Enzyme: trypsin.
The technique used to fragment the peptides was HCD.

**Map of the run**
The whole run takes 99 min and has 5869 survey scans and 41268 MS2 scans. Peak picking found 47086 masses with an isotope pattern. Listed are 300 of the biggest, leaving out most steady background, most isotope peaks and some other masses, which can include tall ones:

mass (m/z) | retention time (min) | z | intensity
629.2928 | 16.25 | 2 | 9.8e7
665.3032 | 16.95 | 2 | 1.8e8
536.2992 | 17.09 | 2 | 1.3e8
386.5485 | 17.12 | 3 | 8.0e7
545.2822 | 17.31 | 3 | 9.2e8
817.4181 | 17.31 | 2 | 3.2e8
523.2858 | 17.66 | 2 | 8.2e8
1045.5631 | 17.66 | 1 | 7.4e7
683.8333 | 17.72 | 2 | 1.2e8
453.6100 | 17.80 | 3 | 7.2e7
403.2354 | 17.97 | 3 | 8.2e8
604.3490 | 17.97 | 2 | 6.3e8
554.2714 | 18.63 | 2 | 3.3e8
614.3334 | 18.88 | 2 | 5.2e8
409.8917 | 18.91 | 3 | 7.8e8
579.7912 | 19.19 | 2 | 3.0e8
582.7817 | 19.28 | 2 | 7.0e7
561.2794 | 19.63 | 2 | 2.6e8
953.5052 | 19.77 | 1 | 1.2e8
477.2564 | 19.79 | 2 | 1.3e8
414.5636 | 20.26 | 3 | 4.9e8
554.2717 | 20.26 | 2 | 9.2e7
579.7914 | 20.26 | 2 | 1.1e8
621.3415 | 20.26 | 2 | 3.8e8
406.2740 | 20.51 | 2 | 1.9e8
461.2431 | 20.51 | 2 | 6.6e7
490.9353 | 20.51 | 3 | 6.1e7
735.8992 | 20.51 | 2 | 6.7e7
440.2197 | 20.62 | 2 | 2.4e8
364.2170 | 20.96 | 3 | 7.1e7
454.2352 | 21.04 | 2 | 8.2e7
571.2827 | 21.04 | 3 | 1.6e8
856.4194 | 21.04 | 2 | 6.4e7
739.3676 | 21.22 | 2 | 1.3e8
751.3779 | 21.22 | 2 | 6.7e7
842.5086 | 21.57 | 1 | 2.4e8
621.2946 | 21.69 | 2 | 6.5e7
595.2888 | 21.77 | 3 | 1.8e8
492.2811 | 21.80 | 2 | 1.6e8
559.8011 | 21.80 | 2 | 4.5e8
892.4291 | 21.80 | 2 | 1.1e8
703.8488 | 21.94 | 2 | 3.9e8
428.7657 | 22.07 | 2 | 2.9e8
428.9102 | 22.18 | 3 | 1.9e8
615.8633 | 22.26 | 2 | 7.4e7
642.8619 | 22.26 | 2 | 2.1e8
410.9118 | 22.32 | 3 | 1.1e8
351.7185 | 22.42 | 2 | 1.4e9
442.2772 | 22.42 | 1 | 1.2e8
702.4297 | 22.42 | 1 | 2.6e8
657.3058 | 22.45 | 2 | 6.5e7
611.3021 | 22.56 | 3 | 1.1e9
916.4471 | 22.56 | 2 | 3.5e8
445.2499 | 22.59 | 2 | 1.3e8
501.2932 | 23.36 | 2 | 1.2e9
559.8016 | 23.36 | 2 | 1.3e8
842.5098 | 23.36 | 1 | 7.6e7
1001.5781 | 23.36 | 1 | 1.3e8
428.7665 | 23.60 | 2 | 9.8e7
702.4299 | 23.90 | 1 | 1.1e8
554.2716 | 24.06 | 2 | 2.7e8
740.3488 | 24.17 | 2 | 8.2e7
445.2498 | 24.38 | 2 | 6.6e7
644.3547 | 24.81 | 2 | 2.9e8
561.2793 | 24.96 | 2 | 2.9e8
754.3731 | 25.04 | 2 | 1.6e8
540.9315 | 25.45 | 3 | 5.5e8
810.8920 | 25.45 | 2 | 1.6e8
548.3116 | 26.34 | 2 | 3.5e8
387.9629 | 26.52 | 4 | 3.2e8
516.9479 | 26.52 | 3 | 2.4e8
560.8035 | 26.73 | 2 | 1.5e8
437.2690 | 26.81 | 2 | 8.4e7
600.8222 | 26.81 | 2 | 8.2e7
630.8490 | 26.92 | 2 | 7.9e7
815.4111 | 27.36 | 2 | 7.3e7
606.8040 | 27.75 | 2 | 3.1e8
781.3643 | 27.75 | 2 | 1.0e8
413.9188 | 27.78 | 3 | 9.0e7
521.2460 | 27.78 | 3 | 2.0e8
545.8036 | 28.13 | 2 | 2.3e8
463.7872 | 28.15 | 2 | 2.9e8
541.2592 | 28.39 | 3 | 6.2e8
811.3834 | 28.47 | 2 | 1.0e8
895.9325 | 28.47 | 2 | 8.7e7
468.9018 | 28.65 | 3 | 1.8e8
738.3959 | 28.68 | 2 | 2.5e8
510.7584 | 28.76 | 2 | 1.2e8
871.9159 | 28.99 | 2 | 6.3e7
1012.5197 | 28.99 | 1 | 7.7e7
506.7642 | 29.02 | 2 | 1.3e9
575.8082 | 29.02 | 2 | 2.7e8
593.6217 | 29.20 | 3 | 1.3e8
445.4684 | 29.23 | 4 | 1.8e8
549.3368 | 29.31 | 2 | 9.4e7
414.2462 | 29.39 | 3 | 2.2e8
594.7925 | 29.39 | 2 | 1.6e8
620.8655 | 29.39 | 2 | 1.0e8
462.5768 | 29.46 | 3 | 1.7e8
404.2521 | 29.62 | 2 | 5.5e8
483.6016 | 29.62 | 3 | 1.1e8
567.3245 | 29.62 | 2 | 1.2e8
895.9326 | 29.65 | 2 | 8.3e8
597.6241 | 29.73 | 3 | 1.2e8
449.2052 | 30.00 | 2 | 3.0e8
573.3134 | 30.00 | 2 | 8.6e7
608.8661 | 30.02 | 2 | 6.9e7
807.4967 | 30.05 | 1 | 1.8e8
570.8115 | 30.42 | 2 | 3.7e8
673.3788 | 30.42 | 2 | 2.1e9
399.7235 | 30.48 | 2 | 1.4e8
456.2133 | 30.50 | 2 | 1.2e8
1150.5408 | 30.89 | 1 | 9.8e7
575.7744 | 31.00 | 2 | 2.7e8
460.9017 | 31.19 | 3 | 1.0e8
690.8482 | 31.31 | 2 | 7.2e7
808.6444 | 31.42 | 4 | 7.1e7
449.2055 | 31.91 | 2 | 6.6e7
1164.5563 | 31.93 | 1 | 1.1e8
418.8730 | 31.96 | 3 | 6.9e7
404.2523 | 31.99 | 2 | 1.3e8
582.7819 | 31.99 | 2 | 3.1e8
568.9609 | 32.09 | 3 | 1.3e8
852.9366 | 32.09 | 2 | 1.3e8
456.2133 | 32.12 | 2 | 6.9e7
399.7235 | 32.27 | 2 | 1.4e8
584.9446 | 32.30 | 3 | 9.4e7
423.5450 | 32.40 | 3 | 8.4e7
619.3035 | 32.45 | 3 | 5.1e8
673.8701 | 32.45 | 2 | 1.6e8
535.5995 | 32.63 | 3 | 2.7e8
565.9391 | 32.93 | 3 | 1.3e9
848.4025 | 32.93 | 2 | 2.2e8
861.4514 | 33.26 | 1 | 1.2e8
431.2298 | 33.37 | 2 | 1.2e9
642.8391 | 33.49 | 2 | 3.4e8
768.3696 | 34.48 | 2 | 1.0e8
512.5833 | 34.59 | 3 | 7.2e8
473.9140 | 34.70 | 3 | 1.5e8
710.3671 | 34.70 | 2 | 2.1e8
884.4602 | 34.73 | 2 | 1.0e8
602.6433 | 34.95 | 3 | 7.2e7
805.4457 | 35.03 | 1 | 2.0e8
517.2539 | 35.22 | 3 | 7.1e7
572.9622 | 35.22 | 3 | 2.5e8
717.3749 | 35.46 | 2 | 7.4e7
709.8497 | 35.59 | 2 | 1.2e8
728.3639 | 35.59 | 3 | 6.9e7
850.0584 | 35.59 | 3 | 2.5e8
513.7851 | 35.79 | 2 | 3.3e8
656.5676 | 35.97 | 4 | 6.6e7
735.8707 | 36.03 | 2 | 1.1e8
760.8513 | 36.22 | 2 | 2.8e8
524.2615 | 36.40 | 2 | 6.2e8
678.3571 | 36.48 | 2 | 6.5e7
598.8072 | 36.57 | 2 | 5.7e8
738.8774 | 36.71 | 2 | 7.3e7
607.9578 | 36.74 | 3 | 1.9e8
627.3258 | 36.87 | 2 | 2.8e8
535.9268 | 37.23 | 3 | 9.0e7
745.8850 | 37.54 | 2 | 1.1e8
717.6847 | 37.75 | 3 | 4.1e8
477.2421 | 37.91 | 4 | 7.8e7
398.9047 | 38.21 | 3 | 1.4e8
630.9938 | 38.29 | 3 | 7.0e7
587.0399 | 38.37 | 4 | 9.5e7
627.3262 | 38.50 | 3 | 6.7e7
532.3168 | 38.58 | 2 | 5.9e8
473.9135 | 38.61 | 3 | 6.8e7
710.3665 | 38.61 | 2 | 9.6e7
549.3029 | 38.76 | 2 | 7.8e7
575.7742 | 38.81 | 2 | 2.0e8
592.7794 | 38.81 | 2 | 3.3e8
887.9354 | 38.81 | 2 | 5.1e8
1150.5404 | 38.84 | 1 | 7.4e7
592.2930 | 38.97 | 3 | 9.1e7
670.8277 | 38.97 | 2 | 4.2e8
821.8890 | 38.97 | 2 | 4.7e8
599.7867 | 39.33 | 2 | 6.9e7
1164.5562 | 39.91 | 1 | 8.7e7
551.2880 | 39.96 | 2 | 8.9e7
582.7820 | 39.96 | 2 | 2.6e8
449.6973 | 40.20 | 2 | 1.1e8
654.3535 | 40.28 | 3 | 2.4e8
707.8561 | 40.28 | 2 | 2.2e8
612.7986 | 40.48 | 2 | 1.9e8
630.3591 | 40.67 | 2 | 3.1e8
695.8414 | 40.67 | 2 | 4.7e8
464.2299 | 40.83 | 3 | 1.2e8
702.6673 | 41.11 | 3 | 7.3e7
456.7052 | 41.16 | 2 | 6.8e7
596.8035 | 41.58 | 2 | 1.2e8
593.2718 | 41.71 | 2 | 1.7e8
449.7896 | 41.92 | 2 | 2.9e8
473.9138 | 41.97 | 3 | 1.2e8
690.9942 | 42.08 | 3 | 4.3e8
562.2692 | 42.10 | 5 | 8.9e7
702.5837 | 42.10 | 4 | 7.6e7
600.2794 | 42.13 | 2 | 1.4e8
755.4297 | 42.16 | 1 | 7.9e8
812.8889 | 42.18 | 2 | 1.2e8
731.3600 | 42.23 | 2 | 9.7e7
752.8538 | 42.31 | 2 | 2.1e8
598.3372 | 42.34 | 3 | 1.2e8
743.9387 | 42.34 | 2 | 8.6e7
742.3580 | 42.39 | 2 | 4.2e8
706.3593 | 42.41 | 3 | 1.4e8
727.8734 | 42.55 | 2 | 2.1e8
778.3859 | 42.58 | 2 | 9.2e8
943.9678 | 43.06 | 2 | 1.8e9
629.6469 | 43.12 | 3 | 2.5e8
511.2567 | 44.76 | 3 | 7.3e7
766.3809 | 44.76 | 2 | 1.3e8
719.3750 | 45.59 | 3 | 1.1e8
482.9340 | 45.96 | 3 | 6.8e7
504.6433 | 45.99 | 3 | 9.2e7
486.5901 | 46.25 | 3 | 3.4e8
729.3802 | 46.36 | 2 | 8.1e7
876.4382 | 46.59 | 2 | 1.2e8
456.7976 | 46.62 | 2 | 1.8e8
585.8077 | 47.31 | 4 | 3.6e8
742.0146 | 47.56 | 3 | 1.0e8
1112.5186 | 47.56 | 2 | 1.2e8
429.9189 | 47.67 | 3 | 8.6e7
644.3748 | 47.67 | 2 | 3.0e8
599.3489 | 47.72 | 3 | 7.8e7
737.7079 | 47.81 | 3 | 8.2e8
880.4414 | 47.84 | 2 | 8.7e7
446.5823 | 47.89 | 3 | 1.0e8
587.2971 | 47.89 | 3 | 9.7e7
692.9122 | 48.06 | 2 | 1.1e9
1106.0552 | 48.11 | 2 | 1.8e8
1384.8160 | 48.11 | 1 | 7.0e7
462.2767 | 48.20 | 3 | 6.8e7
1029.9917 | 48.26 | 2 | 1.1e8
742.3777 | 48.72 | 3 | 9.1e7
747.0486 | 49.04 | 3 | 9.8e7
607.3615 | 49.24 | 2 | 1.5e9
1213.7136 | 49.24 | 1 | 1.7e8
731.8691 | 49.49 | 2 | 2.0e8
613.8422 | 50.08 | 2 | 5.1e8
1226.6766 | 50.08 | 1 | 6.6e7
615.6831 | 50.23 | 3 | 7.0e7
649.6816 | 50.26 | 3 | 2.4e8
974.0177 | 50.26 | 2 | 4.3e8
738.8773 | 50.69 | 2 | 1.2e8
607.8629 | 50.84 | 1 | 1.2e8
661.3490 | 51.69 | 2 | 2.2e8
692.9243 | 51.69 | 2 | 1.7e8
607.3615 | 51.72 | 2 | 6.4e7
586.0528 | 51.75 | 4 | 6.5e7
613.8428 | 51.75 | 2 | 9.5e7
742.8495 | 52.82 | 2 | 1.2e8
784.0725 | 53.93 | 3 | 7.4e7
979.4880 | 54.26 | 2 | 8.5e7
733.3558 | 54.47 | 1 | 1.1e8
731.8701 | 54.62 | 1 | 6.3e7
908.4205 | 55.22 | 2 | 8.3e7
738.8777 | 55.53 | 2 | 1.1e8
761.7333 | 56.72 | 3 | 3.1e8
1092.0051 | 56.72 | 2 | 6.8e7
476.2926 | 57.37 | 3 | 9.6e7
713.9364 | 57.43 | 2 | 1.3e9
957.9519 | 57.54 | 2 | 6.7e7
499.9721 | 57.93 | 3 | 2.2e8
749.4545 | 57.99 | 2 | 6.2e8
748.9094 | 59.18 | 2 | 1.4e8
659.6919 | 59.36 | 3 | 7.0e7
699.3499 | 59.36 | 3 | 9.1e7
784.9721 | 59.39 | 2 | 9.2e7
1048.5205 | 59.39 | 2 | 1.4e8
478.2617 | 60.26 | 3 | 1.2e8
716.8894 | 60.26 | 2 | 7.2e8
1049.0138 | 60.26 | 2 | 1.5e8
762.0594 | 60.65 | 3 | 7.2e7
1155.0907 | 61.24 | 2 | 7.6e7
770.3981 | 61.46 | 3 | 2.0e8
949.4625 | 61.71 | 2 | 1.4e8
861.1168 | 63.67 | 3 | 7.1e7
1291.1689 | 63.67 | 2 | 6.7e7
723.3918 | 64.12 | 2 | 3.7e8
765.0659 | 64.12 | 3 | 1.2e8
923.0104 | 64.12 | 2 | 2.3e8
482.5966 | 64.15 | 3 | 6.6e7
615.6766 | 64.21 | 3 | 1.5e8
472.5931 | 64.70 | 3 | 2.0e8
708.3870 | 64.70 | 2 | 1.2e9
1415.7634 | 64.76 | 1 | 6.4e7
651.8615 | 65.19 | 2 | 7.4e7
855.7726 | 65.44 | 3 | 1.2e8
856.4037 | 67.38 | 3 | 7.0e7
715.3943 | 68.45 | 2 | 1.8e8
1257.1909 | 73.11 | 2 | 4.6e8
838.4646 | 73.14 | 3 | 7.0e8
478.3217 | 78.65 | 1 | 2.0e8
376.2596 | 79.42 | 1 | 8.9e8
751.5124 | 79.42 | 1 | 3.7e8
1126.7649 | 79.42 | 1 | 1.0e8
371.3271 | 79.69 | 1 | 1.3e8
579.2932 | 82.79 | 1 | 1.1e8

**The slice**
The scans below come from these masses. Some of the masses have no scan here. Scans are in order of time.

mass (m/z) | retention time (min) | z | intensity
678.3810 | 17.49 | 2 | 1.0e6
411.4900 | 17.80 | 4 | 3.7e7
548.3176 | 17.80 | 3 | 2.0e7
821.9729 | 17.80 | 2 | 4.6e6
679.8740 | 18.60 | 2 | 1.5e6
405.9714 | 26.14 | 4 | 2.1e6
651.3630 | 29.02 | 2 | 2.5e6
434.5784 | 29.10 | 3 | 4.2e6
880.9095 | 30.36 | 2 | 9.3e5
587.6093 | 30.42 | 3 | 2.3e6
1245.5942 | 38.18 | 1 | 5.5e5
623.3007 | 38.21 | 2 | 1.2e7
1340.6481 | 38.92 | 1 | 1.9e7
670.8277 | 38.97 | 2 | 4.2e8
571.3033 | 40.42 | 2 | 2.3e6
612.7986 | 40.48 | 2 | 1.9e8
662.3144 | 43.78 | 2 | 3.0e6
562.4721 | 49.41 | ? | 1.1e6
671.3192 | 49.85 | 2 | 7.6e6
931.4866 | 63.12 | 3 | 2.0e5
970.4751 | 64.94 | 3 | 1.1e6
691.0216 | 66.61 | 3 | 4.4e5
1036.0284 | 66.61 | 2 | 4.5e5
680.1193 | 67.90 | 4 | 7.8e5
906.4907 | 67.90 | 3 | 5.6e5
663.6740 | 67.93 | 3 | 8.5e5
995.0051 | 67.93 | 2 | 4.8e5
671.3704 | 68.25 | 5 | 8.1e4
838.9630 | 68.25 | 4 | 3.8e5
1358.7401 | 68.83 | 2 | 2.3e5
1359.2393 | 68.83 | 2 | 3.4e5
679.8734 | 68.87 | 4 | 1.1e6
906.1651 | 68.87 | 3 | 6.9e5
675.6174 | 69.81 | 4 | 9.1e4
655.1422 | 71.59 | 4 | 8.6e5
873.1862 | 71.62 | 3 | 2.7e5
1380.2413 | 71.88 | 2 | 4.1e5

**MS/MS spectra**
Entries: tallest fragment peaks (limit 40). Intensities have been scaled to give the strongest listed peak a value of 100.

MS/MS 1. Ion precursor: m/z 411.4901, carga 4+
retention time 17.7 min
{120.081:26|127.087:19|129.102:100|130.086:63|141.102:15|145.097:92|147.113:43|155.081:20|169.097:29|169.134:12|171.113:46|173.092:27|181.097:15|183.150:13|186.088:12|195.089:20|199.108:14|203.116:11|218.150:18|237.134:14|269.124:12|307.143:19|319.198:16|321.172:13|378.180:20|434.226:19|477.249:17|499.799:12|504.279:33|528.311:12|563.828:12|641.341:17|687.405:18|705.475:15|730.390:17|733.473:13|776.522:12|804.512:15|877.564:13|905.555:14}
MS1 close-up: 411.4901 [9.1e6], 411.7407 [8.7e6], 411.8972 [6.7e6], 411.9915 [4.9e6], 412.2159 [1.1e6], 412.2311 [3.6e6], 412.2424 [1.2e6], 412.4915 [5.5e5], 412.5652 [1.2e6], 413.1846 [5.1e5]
Best hit: PTAGPLRPIVHGQTAK (fairly high)
Identified fragments: y1 = 147.113; y2 = 218.150; y3 = 319.198; y5 = 504.279; y6 = 641.341; y6 2+ = 321.172; y13 2+ = 687.405; b2 = 199.108; y1-H2O = 129.102; y1-NH3 = 130.086; b2-H2O = 181.097; a2 = 171.113

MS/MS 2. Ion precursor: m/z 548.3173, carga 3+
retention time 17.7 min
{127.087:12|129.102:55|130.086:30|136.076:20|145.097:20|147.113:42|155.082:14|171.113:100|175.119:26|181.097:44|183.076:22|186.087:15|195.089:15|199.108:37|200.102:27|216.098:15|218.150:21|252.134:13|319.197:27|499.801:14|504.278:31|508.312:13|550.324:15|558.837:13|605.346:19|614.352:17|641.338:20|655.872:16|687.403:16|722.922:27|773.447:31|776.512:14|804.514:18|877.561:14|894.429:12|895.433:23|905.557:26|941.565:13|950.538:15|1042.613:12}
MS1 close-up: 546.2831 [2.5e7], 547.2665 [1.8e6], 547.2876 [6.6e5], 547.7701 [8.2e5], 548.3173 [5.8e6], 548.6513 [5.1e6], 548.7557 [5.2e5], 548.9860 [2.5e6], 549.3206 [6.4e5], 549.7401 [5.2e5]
Same neutral mass as scan 1, in a different charge state and at about the same time. Recurring here: that scan's b2, y1, y2, y3, y5, y6 and y13 2+.
Best hit: PTAGPLRPIVHGQTAK (high)
Identified fragments: y1 = 147.113; y2 = 218.150; y3 = 319.197; y5 = 504.278; y6 = 641.338; y9 = 950.538; y13 2+ = 687.403; y14 2+ = 722.922; y15 2+ = 773.447; b2 = 199.108; y1-H2O = 129.102; y1-NH3 = 130.086; b2-H2O = 181.097; b3-H2O = 252.134; a2 = 171.113; internal GP-CO = 127.087; internal GP = 155.082; internal GQ = 186.087; internal HG = 195.089

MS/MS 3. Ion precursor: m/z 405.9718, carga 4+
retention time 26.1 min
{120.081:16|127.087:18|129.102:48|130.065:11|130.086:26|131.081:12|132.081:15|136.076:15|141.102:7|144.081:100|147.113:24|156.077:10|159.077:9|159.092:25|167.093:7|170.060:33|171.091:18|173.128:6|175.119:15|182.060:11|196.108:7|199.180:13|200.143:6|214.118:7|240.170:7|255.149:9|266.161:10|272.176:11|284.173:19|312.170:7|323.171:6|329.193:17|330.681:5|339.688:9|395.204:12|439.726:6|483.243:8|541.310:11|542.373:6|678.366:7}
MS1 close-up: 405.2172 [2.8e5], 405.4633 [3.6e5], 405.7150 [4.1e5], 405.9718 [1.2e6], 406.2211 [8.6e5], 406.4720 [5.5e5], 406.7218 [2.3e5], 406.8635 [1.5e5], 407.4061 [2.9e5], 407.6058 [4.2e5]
Best hit: unknown

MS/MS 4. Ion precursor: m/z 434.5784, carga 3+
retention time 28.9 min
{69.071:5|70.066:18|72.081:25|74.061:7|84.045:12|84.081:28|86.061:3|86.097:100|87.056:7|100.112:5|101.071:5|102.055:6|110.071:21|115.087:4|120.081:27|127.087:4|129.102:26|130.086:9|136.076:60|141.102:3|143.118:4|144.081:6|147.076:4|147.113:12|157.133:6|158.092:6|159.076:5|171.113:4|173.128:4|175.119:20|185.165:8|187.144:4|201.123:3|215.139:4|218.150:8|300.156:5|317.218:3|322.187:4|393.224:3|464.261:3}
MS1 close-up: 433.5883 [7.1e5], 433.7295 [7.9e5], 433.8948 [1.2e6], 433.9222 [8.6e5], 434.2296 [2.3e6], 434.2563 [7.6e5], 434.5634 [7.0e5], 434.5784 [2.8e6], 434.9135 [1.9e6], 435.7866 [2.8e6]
Best hit: SSLHAFQTIVAK (fairly high)
Identified fragments: y1 = 147.113; y1 2+ = 74.061; y2 = 218.150; y3 = 317.218; y1-H2O = 129.102; y1-NH3 = 130.086; y2-NH3 = 201.123; a2 = 147.076; internal VA-CO = 143.118; internal VA = 171.113; internal TI-CO = 187.144; internal TI = 215.139; internal LHA = 322.187; imm(V) = 72.081; imm(Q-NH3) = 84.045; imm(K-NH3) = 84.081; imm(L/I) = 86.097; imm(Q) = 101.071; imm(H) = 110.071; imm(F) = 120.081

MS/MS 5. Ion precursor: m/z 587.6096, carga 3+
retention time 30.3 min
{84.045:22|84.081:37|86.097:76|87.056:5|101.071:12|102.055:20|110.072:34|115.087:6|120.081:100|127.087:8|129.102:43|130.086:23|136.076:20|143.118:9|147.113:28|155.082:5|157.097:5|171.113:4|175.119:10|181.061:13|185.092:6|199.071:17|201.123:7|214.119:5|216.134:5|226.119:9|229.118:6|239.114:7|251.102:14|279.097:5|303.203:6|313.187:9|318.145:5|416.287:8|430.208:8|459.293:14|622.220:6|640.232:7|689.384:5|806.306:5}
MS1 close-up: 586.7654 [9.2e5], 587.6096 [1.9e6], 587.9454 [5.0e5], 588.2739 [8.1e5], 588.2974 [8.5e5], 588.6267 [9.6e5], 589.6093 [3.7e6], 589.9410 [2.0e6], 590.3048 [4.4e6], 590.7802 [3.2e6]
Best hit: HTGDGDGPSFTSADLGVK (fairly high)
Identified fragments: y1 = 147.113; y3 = 303.203; y4 = 416.287; y7 = 689.384; b2 = 239.114; b7 = 640.232; y1-H2O = 129.102; y1-NH3 = 130.086; b7-H2O = 622.220; b9-H2O = 806.306; internal GP-CO = 127.087; internal LG-CO = 143.118; internal GP = 155.082; internal GV = 157.097; internal LG = 171.113; internal PS = 185.092; internal DL-CO = 201.123; internal DL = 229.118; imm(K-NH3) = 84.081; imm(L/I) = 86.097; imm(H) = 110.072; imm(F) = 120.081

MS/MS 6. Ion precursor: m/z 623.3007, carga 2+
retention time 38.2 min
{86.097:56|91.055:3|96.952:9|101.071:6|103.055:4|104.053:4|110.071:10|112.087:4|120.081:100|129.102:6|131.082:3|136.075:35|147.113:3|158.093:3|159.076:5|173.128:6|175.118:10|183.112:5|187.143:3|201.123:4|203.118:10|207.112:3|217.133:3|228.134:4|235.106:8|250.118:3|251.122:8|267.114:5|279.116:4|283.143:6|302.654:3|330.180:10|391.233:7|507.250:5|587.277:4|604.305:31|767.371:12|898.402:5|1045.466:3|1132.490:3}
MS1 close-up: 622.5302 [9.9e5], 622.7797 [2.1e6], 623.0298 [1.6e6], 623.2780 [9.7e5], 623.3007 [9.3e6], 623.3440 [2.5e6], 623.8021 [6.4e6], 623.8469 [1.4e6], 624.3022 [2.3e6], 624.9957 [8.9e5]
Best hit: LSFMYPSSTGR (high)
Identified fragments: y1 = 175.118; y5 = 507.250; y6 = 604.305; y6 2+ = 302.654; y7 = 767.371; y8 = 898.402; y9 = 1045.466; y10 = 1132.490; b2 = 201.123; y1-NH3 = 158.093; y6-NH3 = 587.277; b2-H2O = 183.112; b3-H2O = 330.180; a2 = 173.128; internal TG-CO = 131.082; internal TG = 159.076; internal SF-CO = 207.112; internal SF = 235.106; internal FM-CO = 251.122; internal FM = 279.116; imm(L/I) = 86.097; imm(M) = 104.053; imm(R-NH3) = 112.087; imm(F) = 120.081; imm(Y) = 136.075

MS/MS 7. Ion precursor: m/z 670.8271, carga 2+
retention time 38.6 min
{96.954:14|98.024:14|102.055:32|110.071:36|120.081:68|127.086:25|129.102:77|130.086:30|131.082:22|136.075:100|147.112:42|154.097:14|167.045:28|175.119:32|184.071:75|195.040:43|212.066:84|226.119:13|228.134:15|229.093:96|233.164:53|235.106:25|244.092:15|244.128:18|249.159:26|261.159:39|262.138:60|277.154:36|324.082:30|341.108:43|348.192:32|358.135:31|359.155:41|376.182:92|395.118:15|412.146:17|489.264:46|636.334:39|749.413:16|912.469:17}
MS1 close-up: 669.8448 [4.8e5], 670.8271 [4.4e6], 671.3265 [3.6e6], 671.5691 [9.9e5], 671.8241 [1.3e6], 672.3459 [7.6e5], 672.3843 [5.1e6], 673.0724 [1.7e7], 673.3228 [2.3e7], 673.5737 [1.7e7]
Best hit: NNEAYLFINDK (high)
Identified fragments: y1 = 147.112; y2 = 262.138; y3 = 376.182; y4 = 489.264; y5 = 636.334; y6 = 749.413; b2 = 229.093; b3 = 358.135; y1-H2O = 129.102; y1-NH3 = 130.086; y2-H2O = 244.128; y3-NH3 = 359.155; b2-NH3 = 212.066; b3-NH3 = 341.108; b4-NH3 = 412.146; internal IN = 228.134; internal LF-CO = 233.164; internal AY = 235.106; internal NE = 244.092; internal YL-CO = 249.159; internal LF = 261.159; internal YL = 277.154; internal AYL = 348.192; imm(E) = 102.055; imm(F) = 120.081; imm(Y) = 136.075

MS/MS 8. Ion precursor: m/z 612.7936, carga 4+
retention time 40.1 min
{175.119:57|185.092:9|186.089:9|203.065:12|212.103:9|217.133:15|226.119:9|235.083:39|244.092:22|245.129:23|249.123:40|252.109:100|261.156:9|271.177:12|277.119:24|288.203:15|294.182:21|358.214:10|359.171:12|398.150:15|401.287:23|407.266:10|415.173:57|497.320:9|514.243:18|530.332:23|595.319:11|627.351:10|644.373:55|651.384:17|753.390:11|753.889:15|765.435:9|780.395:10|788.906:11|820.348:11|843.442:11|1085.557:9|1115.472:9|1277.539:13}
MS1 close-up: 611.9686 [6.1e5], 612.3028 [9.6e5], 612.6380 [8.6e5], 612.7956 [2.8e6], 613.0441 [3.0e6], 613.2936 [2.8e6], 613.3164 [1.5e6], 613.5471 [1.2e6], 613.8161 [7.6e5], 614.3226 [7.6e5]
Best hit: NHYVEGGDAGNREEYINELIR (high)
Identified fragments: y1 = 175.119; y2 = 288.203; y3 = 401.287; y4 = 530.332; y5 = 644.373; y12 2+ = 753.390; y13 2+ = 788.906; b2 = 252.109; b3 = 415.173; b4 = 514.243; y2-NH3 = 271.177; y5-NH3 = 627.351; y13-NH3 2+ = 780.395; b2-NH3 = 235.083; b3-NH3 = 398.150; internal NE = 244.092; y12 2+ iso1 = 753.889

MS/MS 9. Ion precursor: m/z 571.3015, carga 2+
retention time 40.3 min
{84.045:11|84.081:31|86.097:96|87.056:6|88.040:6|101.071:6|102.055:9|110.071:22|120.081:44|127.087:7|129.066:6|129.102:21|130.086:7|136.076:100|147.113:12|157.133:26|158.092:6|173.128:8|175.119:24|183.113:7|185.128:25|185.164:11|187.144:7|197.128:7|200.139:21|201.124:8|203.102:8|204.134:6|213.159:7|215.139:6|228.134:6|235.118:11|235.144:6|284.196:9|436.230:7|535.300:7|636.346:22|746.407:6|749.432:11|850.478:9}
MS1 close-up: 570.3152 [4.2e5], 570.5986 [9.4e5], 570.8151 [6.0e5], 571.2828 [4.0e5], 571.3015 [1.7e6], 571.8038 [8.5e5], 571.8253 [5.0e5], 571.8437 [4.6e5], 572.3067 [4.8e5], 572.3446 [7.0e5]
Best hit: AGYTLTVFNR (high)
Identified fragments: y1 = 175.119; y3 = 436.230; y4 = 535.300; y5 = 636.346; y6 = 749.432; y7 = 850.478; b2 = 129.066; y1-NH3 = 158.092; a2 = 101.071; internal TV-CO = 173.128; internal TV-H2O = 183.113; internal TL-CO = 187.144; internal TL-H2O = 197.128; internal TV = 201.124; internal TL = 215.139; imm(L/I) = 86.097; imm(N) = 87.056; imm(F) = 120.081; imm(Y) = 136.076

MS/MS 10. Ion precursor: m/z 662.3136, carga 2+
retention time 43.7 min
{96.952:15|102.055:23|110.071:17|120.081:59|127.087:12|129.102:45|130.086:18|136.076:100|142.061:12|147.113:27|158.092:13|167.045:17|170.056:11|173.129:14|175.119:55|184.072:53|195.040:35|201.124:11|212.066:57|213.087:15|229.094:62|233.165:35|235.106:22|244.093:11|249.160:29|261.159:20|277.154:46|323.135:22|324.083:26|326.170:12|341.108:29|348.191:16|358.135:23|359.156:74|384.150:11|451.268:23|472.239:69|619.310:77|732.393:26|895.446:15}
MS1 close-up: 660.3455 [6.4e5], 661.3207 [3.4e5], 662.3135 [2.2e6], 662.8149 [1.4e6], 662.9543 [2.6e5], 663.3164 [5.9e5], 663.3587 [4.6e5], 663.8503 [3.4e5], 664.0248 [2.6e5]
Against scan 7, this peptide measures about 17.03 Da lighter. The peaks in common include that scan's b2, b3 and y1. Shifted by that mass: that scan's y3 to 359.156, y4 to 472.239, y5 to 619.310, y6 to 732.393.
Best hit: NNEAYLFIN(-17.03)DK (medium)
Identified fragments: y1 = 147.113; y3 = 359.156; y4 = 472.239; y5 = 619.310; y6 = 732.393; b2 = 229.094; b3 = 358.135; y1-H2O = 129.102; y1-NH3 = 130.086; b2-NH3 = 212.066; b3-NH3 = 341.108; internal LF-CO = 233.165; internal AY = 235.106; internal NE = 244.093; internal YL-CO = 249.160; internal LF = 261.159; internal YL = 277.154; internal AYL = 348.191; imm(E) = 102.055; imm(F) = 120.081; imm(Y) = 136.076

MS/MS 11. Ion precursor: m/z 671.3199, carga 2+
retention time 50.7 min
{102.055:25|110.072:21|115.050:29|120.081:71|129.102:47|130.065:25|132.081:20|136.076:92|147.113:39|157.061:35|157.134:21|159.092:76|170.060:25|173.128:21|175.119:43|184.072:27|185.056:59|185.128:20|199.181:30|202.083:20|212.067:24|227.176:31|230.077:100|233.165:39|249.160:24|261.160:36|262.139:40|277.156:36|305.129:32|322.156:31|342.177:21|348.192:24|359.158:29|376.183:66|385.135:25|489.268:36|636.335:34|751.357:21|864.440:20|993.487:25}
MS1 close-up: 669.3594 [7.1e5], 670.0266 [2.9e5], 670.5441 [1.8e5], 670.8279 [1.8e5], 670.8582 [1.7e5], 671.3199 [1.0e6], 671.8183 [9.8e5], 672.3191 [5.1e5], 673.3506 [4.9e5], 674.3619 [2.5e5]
Relative to scan 7, this peptide measures about 0.99 Da heavier. Shared peaks include scan 7's y1, y2, y3, y4 and y5. Shifted by that mass: that scan's b2 to 230.077.
Best hit: NN(+0.98)EAYLFINDK (medium) / N(+0.98)NEAYLFINDK (very low)
The doubt is over which residue is modified.
Identified fragments, taking the likeliest candidate: y1 = 147.113; y2 = 262.139; y3 = 376.183; y4 = 489.268; y5 = 636.335; b2 = 230.077; y1-H2O = 129.102; y3-NH3 = 359.158; b2-H2O = 212.067; a2 = 202.083; internal AYL = 348.192; imm(E) = 102.055; imm(F) = 120.081; imm(Y) = 136.076

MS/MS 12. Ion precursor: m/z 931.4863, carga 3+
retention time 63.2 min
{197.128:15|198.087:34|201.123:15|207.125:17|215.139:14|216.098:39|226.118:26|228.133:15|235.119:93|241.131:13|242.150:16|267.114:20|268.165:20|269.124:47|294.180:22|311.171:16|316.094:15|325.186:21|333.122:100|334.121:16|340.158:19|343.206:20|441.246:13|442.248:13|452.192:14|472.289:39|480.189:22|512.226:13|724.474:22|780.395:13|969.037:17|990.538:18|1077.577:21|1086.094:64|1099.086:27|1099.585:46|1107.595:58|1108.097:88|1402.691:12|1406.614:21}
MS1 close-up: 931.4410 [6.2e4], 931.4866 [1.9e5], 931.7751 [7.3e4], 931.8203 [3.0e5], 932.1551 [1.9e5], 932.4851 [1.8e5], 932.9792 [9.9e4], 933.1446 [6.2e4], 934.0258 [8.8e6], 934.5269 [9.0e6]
Best hit: NAM(+15.99)FVPHYNLNANSVLYALK(+57.02)GRAR (very low)
Identified fragments: y17 2+ = 990.538; y19 2+ = 1107.595; b3 = 333.122; b4 = 480.189; y4-NH3 = 442.248; y19-NH3 2+ = 1099.086; b3-CH4SO = 269.124; b3-NH3 = 316.094; internal PHYN = 512.226; y19-NH3 2+ iso1 = 1099.585; y19 2+ iso1 = 1108.097

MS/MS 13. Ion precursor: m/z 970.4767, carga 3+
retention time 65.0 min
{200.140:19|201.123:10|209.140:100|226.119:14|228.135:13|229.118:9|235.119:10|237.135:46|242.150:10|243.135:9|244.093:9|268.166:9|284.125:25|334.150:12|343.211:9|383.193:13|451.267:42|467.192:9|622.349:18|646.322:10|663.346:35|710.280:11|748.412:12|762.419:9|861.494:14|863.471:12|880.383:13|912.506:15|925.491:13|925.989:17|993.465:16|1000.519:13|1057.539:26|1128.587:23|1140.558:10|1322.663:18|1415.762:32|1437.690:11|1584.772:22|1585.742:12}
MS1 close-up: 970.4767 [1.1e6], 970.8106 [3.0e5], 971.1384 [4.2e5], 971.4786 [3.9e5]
Best hit: HVDDNELGLFAIFDGHAGHTVPDYLR at M+1 (high)
Identified fragments: y3 = 451.267; y5 = 663.346; y6 = 762.419; y7 = 863.471; y8 = 1000.519; y9 = 1057.539; y10 = 1128.587; y12 = 1322.663; y13 = 1437.690; y14 = 1584.772; b2 = 237.135; b4 = 467.192; b6 = 710.280; b8 = 880.383; b9 = 993.465; y5-NH3 = 646.322; b3-H2O = 334.150; a2 = 209.140; internal TV = 201.123; internal EL = 243.135; internal NE = 244.093

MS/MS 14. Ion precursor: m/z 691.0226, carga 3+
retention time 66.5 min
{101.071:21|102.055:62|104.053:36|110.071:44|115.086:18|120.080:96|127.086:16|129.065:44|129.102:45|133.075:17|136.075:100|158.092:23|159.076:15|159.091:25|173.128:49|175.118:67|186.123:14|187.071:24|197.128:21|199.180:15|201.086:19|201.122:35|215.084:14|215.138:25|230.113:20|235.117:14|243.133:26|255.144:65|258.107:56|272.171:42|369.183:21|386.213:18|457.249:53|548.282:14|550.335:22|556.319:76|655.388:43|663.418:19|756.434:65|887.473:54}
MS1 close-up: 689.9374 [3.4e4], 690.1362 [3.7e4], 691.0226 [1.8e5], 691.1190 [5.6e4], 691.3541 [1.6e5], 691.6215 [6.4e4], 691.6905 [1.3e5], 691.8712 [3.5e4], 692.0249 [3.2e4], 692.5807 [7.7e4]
Best hit: AGELSAAELDNLMTVVANPR (low) / AGELSAAELENVMTVVANPR (very low)
More than one peptide fits the precursor and some of the fragments.
Identified fragments, taking the likeliest candidate: y1 = 175.118; y2 = 272.171; y3 = 386.213; y4 = 457.249; y5 = 556.319; y6 = 655.388; y7 = 756.434; y8 = 887.473; b2 = 129.065; b3 = 258.107; y1-NH3 = 158.092; y2-NH3 = 255.144; y3-NH3 = 369.183; a2 = 101.071; a3 = 230.113; internal SA = 159.076; internal LS-CO = 173.128; internal GE = 187.071; internal AE = 201.086; internal LS = 201.122; internal EL-CO = 215.138; internal EL = 243.133; imm(E) = 102.055; imm(M) = 104.053

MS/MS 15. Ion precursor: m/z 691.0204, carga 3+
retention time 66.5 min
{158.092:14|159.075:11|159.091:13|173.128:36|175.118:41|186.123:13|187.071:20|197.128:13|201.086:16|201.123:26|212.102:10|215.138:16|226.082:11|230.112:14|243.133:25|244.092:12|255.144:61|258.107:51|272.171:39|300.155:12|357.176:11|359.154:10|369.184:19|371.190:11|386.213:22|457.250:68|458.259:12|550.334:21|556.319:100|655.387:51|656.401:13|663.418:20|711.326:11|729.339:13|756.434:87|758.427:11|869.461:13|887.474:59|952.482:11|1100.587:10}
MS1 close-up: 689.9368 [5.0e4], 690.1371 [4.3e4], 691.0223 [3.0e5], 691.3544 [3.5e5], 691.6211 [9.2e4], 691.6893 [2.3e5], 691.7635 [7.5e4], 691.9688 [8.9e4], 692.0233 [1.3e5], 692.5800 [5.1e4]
Best hit: AGELSAAELENVMTVVANPR (fairly high) / AGELSAAELDNLMTVVANPR (very low)
More than one peptide fits the precursor and some of the fragments.
Identified fragments, taking the likeliest candidate: y1 = 175.118; y2 = 272.171; y3 = 386.213; y4 = 457.250; y5 = 556.319; y6 = 655.387; y7 = 756.434; y8 = 887.474; y10 = 1100.587; b3 = 258.107; b4 = 371.190; b8 = 729.339; y1-NH3 = 158.092; y2-NH3 = 255.144; y3-NH3 = 369.184; y8-H2O = 869.461; b8-H2O = 711.326; a3 = 230.112; internal SA = 159.075; internal LS-CO = 173.128; internal GE = 187.071; internal AE = 201.086; internal LS = 201.123; internal NP = 212.102; internal EL-CO = 215.138; internal EN-H2O = 226.082; internal EL = 243.133; internal EN = 244.092; internal GEL = 300.155; internal LEN = 357.176; internal SAAE = 359.154

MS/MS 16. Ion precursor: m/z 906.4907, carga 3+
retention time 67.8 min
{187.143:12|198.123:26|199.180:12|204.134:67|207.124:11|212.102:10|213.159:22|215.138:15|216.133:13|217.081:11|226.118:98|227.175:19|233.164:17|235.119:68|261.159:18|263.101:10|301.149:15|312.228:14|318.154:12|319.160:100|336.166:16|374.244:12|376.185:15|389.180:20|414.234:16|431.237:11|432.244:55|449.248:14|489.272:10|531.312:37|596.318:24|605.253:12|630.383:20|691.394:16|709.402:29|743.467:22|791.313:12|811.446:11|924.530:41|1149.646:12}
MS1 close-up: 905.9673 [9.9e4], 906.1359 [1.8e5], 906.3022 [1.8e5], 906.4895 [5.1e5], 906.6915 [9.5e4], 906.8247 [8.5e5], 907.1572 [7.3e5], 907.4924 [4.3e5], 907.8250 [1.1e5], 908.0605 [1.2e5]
Best hit: SKPHTLFLPQYTDADFILVVLN(+0.98)GK (fairly high)
Identified fragments: y2 = 204.134; y3 = 319.160; y4 = 432.244; y5 = 531.312; y6 = 630.383; y7 = 743.467; b2 = 216.133; b7 = 811.446; b8 = 924.530; b10 = 1149.646; y3-H2O = 301.149; y4-H2O = 414.234; b2-H2O = 198.123; internal TL-CO = 187.143; internal IL-CO = 199.180; internal PH-CO = 207.124; internal LV = 213.159; internal TL = 215.138; internal TD = 217.081; internal PQ = 226.118; internal IL = 227.175; internal LF-CO = 233.164; internal PH = 235.119; internal LF = 261.159; internal DF = 263.101; internal LVV = 312.228; internal PHT-H2O = 318.154; internal PHT = 336.166; internal LFL = 374.244; internal DFI = 376.185; internal PQY = 389.180; internal PHTL = 449.248; internal DFIL = 489.272; internal PHTLF = 596.318; internal PQYTD = 605.253; internal PHTLFL = 709.402

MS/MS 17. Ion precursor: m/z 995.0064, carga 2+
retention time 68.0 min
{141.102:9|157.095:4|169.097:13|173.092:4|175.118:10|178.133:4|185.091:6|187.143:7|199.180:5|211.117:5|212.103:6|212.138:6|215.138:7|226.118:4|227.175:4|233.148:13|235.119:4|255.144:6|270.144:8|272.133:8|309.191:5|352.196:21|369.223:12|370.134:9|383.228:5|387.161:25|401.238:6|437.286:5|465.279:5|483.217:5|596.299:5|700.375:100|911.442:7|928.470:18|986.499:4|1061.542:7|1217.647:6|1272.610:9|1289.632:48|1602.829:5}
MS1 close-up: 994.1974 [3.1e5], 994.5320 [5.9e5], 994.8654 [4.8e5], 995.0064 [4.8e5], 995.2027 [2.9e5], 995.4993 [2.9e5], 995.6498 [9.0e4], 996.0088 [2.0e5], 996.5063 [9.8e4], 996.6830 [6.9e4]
Best hit: RDDLLLSDVFDPFSPPR (fairly high)
Identified fragments: y1 = 175.118; y3 = 369.223; y6 = 700.375; y9 = 1061.542; b2 = 272.133; b3 = 387.161; b8 = 928.470; b11 = 1289.632; y2-NH3 = 255.144; y3-NH3 = 352.196; b3-NH3 = 370.134; b4-NH3 = 483.217; b5-NH3 = 596.299; b8-NH3 = 911.442; b11-NH3 = 1272.610; prec-NH3 2+ = 986.499; internal SP-CO = 157.095; internal SP = 185.091; internal LL-CO = 199.180; internal LL = 227.175

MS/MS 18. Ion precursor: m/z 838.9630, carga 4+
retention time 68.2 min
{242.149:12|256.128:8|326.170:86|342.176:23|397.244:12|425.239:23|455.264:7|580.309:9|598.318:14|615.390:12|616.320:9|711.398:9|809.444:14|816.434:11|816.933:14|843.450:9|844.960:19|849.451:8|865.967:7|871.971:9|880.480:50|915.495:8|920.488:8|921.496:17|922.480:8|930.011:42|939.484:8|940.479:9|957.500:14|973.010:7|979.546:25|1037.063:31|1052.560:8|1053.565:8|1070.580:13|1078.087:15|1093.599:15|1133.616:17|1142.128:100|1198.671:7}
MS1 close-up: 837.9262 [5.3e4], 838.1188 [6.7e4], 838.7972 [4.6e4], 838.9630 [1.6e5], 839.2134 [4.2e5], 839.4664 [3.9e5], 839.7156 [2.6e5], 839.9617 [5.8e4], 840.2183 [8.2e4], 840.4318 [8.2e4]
Best hit: LAGTSSVINNLPLDVVAATFNLQRNEARQLK (fairly high)
Identified fragments: y5 = 615.390; y13 2+ = 809.444; y14 2+ = 844.960; y15 2+ = 880.480; y16 2+ = 930.011; y17 2+ = 979.546; y18 2+ = 1037.063; y19 2+ = 1093.599; y20 2+ = 1142.128; y21 2+ = 1198.671; b3 = 242.149; b9 = 843.450; b10 = 957.500; b11 = 1070.580; y15-NH3 2+ = 871.971; y16-NH3 2+ = 921.496; y20-NH3 2+ = 1133.616; b7-H2O = 598.318; b8-H2O = 711.398; b10-H2O = 939.484; b10-NH3 = 940.479; b11-H2O = 1052.560; b11-NH3 = 1053.565; internal PLD = 326.170; internal INN = 342.176; internal PLDV = 425.239

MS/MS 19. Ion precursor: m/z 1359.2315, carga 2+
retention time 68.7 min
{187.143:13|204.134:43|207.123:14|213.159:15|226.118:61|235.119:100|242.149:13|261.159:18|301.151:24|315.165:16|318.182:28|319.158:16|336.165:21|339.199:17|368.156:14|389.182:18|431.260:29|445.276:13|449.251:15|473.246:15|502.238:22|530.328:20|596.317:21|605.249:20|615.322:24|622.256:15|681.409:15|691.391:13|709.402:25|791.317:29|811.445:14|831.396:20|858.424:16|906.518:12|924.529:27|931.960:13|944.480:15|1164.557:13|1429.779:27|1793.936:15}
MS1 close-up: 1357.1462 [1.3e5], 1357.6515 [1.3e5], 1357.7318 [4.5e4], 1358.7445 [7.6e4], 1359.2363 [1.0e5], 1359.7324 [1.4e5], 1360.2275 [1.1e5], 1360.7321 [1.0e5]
The same neutral mass as scan 16, in a different charge state. A modification may sit on another residue here, which would move the fragments between the two sites. Recurring here: scan 16's b7, b8 and y2.
Best hit: SKPHTLFLPQ(+0.98)YTDADFILVVLNGK (medium)
Identified fragments: y2 = 204.134; y3 = 318.182; y4 = 431.260; y5 = 530.328; y16 = 1793.936; b7 = 811.445; b8 = 924.529; b15 2+ = 858.424; b16 2+ = 931.960; y3-NH3 = 301.151; b8-H2O = 906.518; internal PHT = 336.165; internal PHTL = 449.251; internal PHTLF = 596.317; internal PHTLFL = 709.402

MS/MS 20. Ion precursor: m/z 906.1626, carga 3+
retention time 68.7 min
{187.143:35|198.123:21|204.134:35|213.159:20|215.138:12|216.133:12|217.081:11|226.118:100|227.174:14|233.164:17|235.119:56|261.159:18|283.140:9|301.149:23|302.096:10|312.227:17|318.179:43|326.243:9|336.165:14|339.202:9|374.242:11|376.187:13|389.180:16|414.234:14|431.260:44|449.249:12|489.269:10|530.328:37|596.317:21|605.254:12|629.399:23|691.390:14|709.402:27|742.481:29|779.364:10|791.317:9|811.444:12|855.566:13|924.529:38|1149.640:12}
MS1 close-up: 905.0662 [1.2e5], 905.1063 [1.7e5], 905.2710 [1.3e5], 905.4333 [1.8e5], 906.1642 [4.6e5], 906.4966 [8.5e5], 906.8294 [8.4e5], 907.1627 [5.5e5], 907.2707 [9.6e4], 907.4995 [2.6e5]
Relative to scan 16, the neutral mass is about 0.98 Da lighter. Recurring here: scan 16's b2, b7, b8, b10 and y2. Moved by the same mass: scan 16's y3 to 318.179, y4 to 431.260, y5 to 530.328, y6 to 629.399, y7 to 742.481.
Best hit: SKPHTLFLPQYTDADFILVVLNGK (fairly high)
Identified fragments: y2 = 204.134; y3 = 318.179; y4 = 431.260; y5 = 530.328; y6 = 629.399; y7 = 742.481; y8 = 855.566; b2 = 216.133; b7 = 811.444; b8 = 924.529; b10 = 1149.640; y3-NH3 = 301.149; y4-NH3 = 414.234; b2-H2O = 198.123; internal TL-CO = 187.143; internal LV = 213.159; internal TL = 215.138; internal TD = 217.081; internal PQ = 226.118; internal IL = 227.174; internal LF-CO = 233.164; internal PH = 235.119; internal LF = 261.159; internal DAD = 302.096; internal LVV = 312.227; internal ILV = 326.243; internal PHT = 336.165; internal LPQ = 339.202; internal LFL = 374.242; internal DFI = 376.187; internal PQY = 389.180; internal PHTL = 449.249; internal DFIL = 489.269; internal PHTLF = 596.317; internal PQYTD = 605.254; internal PHTLFL = 709.402

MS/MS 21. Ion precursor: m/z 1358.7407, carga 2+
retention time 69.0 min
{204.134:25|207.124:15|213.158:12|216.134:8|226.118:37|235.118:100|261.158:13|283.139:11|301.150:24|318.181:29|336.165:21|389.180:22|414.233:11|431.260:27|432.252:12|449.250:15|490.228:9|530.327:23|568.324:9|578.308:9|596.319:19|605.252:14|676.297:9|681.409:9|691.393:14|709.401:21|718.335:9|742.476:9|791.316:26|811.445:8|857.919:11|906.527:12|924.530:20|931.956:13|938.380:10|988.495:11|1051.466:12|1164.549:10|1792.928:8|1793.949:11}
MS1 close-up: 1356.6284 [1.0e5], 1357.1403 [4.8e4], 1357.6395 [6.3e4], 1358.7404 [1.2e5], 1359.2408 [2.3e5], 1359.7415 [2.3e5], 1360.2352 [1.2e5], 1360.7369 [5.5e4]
Same neutral mass as scan 20, at another charge and at about the same time. Shared peaks include that scan's b2, b7, b8, y2, y3, y4, y5 and y7.
Best hit: SKPHTLFLPQYTDADFILVVLNGK (fairly high)
Identified fragments: y2 = 204.134; y3 = 318.181; y4 = 431.260; y5 = 530.327; y7 = 742.476; y16 = 1792.928; b2 = 216.134; b7 = 811.445; b8 = 924.530; b15 2+ = 857.919; y3-NH3 = 301.150; y4-NH3 = 414.233; b8-H2O = 906.527; internal PHT = 336.165; internal PQY = 389.180; internal PHTL = 449.250; internal PQYT = 490.228; internal PHTLF = 596.319; internal PQYTD = 605.252; internal PHTLFL = 709.401

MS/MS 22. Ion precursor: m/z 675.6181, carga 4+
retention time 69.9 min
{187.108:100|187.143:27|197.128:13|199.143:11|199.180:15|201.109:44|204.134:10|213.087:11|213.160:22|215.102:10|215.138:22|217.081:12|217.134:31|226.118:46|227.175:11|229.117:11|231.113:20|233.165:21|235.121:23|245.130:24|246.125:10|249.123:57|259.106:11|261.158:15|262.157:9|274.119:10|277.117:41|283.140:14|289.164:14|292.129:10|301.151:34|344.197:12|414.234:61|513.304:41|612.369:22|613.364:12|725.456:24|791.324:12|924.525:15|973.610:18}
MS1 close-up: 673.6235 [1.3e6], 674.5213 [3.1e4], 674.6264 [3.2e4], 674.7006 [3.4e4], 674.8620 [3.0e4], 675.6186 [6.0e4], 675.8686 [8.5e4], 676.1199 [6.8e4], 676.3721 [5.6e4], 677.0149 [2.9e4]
Best hit: SKPHTLFLPQYTDADFILVVLN(-17.03)GK (very low)
Identified fragments: y2 = 204.134; y3 = 301.151; y4 = 414.234; y5 = 513.304; y6 = 612.369; y7 = 725.456; b8 = 924.525; y2-NH3 = 187.108; y3-H2O = 283.140

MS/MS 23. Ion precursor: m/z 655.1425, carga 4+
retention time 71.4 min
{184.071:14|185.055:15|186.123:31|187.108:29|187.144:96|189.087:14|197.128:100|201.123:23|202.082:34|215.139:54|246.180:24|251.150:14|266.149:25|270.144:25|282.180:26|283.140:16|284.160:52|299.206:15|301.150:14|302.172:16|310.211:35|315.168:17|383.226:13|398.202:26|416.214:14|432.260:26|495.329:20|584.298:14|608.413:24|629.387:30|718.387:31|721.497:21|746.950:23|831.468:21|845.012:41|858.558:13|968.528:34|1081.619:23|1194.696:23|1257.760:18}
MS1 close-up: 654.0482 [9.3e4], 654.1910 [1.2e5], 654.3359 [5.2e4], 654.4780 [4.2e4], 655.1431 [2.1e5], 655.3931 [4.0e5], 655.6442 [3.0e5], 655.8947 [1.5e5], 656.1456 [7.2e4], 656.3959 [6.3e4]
Best hit: ITSVNSLTLPVLK(+57.02)LLHLSAQWVK (medium)
Identified fragments: y2 = 246.180; y3 = 432.260; y6 = 718.387; y7 = 831.468; y8 = 968.528; y9 = 1081.619; y10 = 1194.696; y12 2+ = 746.950; y14 2+ = 845.012; b2 = 215.139; b3 = 302.172; b2-H2O = 197.128; b3-H2O = 284.160; b4-H2O = 383.226; b6-H2O = 584.298; a2 = 187.144; internal NS-H2O = 184.071; internal SV = 187.108; internal TS = 189.087; internal SL = 201.123; internal NS = 202.082; internal LH = 251.150; internal SVN-H2O = 283.140; internal LK(+57.02) = 299.206; internal SVN = 301.150; internal LPV = 310.211; internal NSL = 315.168; internal NSLT = 416.214; internal PVLK(+57.02) = 495.329; internal PVLK(+57.02)L = 608.413; internal PVLK(+57.02)LL = 721.497

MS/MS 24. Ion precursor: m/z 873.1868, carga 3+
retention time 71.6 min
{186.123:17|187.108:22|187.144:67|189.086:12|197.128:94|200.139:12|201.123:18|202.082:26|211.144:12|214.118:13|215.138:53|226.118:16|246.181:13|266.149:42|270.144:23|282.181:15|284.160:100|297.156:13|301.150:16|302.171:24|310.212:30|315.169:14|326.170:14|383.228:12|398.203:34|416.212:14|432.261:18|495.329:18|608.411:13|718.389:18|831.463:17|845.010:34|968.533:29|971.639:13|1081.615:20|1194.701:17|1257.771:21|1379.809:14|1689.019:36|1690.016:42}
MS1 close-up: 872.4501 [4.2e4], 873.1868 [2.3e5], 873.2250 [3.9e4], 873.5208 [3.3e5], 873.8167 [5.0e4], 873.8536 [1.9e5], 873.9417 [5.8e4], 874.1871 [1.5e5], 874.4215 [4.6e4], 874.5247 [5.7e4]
Best hit: ITSVNSLTLPVLK(+57.02)LLHLSAQWVK (fairly high)
Identified fragments: y2 = 246.181; y3 = 432.261; y6 = 718.389; y7 = 831.463; y8 = 968.533; y9 = 1081.615; y10 = 1194.701; y11 = 1379.809; y14 = 1689.019; y14 2+ = 845.010; b2 = 215.138; b3 = 302.171; b2-H2O = 197.128; b3-H2O = 284.160; b4-H2O = 383.228; a2 = 187.144; internal VN-CO = 186.123; internal SV = 187.108; internal TS = 189.086; internal SL = 201.123; internal NS = 202.082; internal LP = 211.144; internal VN = 214.118; internal NSL-H2O = 297.156; internal SVN = 301.150; internal LPV = 310.212; internal NSL = 315.169; internal NSLT = 416.212; internal PVLK(+57.02) = 495.329; internal PVLK(+57.02)L = 608.411; y14 iso1 = 1690.016

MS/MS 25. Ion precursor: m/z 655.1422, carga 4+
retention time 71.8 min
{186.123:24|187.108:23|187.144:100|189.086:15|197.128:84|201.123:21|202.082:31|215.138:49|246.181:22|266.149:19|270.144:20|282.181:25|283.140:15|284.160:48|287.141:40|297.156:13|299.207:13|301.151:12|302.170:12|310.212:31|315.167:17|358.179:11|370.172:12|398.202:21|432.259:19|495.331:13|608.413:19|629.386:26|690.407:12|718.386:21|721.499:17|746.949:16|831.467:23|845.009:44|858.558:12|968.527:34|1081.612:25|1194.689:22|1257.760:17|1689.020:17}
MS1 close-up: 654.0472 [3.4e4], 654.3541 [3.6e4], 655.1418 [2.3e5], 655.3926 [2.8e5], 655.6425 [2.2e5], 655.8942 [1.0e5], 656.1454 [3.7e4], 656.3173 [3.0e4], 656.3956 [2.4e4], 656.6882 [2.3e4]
The same neutral mass as scan 24, at another charge and at about the same time. The peaks in common include scan 24's y3, y6, y7, y8, y9, y10, y14 and y14 2+.
Best hit: ITSVNSLTLPVLK(+57.02)LLHLSAQWVK (fairly high)
Identified fragments: y2 = 246.181; y3 = 432.259; y6 = 718.386; y7 = 831.467; y8 = 968.527; y9 = 1081.612; y10 = 1194.689; y11 2+ = 690.407; y12 2+ = 746.949; y14 = 1689.020; y14 2+ = 845.009; b2 = 215.138; b3 = 302.170; b2-H2O = 197.128; b3-H2O = 284.160; a2 = 187.144; internal SV = 187.108; internal TS = 189.086; internal SL = 201.123; internal NS = 202.082; internal SVN-H2O = 283.140; internal NSL-H2O = 297.156; internal LK(+57.02) = 299.207; internal SVN = 301.151; internal LPV = 310.212; internal NSL = 315.167; internal PVLK(+57.02)L = 608.413; internal PVLK(+57.02)LL = 721.499

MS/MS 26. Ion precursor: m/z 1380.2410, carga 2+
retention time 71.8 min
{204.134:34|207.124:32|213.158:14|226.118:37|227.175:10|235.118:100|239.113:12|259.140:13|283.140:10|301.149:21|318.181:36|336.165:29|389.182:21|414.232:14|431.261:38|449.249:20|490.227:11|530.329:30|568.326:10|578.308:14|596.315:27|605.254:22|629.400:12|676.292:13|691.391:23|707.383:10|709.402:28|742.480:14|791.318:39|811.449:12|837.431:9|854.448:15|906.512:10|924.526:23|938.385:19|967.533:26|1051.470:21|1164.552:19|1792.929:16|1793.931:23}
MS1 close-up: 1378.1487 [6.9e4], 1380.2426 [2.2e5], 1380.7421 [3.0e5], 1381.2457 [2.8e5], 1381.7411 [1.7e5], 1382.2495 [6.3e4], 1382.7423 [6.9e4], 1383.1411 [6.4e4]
Best hit: SK(+43.01)PHTLFLPQYTDADFILVVLNGK (low)
Identified fragments: y2 = 204.134; y3 = 318.181; y4 = 431.261; y5 = 530.329; y6 = 629.400; y7 = 742.480; y16 = 1792.929; b2 = 259.140; b6 = 707.383; b7 = 854.448; b8 = 967.533; y3-NH3 = 301.149; y4-NH3 = 414.232; b7-NH3 = 837.431; internal PHT = 336.165; internal PQY = 389.182; internal PHTL = 449.249; internal PQYT = 490.227; internal PHTLF = 596.315; internal PQYTD = 605.254; internal PQYTDA = 676.292; internal PHTLFL = 709.402; y16 iso1 = 1793.931

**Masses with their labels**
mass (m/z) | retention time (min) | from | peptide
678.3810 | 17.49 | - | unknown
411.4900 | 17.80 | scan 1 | PTAGPLRPIVHGQTAK
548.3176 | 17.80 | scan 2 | PTAGPLRPIVHGQTAK
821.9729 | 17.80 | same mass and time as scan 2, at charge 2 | PTAGPLRPIVHGQTAK
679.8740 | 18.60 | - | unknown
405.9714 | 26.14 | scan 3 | unknown
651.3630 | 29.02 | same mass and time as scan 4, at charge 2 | SSLHAFQTIVAK
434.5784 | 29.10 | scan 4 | SSLHAFQTIVAK
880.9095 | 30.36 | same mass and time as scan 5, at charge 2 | HTGDGDGPSFTSADLGVK
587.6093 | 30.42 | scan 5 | HTGDGDGPSFTSADLGVK
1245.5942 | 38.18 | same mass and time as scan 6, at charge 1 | LSFMYPSSTGR
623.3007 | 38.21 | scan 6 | LSFMYPSSTGR
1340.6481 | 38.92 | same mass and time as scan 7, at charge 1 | NNEAYLFINDK
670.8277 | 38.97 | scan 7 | NNEAYLFINDK
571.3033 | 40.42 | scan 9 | AGYTLTVFNR
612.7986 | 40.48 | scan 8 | NHYVEGGDAGNREEYINELIR
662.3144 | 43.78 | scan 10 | NNEAYLFIN(-17.03)DK (uncertain)
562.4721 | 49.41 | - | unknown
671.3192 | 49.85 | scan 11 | NN(+0.98)EAYLFINDK (site uncertain)
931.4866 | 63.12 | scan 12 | NAM(+15.99)FVPHYNLNANSVLYALK(+57.02)GRAR (only a guess)
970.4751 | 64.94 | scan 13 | HVDDNELGLFAIFDGHAGHTVPDYLR at M+1
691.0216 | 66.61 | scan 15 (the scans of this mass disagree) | AGELSAAELENVMTVVANPR
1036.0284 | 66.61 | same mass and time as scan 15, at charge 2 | AGELSAAELENVMTVVANPR
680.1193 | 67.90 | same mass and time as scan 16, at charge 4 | SKPHTLFLPQYTDADFILVVLN(+0.98)GK
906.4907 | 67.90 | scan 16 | SKPHTLFLPQYTDADFILVVLN(+0.98)GK
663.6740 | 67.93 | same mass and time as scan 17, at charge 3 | RDDLLLSDVFDPFSPPR
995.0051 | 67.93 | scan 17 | RDDLLLSDVFDPFSPPR
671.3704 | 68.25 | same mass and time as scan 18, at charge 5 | LAGTSSVINNLPLDVVAATFNLQRNEARQLK
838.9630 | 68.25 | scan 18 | LAGTSSVINNLPLDVVAATFNLQRNEARQLK
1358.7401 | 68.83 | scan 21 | SKPHTLFLPQYTDADFILVVLNGK
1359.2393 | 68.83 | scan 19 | SKPHTLFLPQ(+0.98)YTDADFILVVLNGK (uncertain)
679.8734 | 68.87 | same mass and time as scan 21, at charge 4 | SKPHTLFLPQYTDADFILVVLNGK
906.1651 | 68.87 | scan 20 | SKPHTLFLPQYTDADFILVVLNGK
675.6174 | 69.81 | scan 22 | SKPHTLFLPQYTDADFILVVLN(-17.03)GK (only a guess)
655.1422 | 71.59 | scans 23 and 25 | ITSVNSLTLPVLK(+57.02)LLHLSAQWVK
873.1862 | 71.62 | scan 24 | ITSVNSLTLPVLK(+57.02)LLHLSAQWVK
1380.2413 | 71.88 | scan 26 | SK(+43.01)PHTLFLPQYTDADFILVVLNGK (only a guess)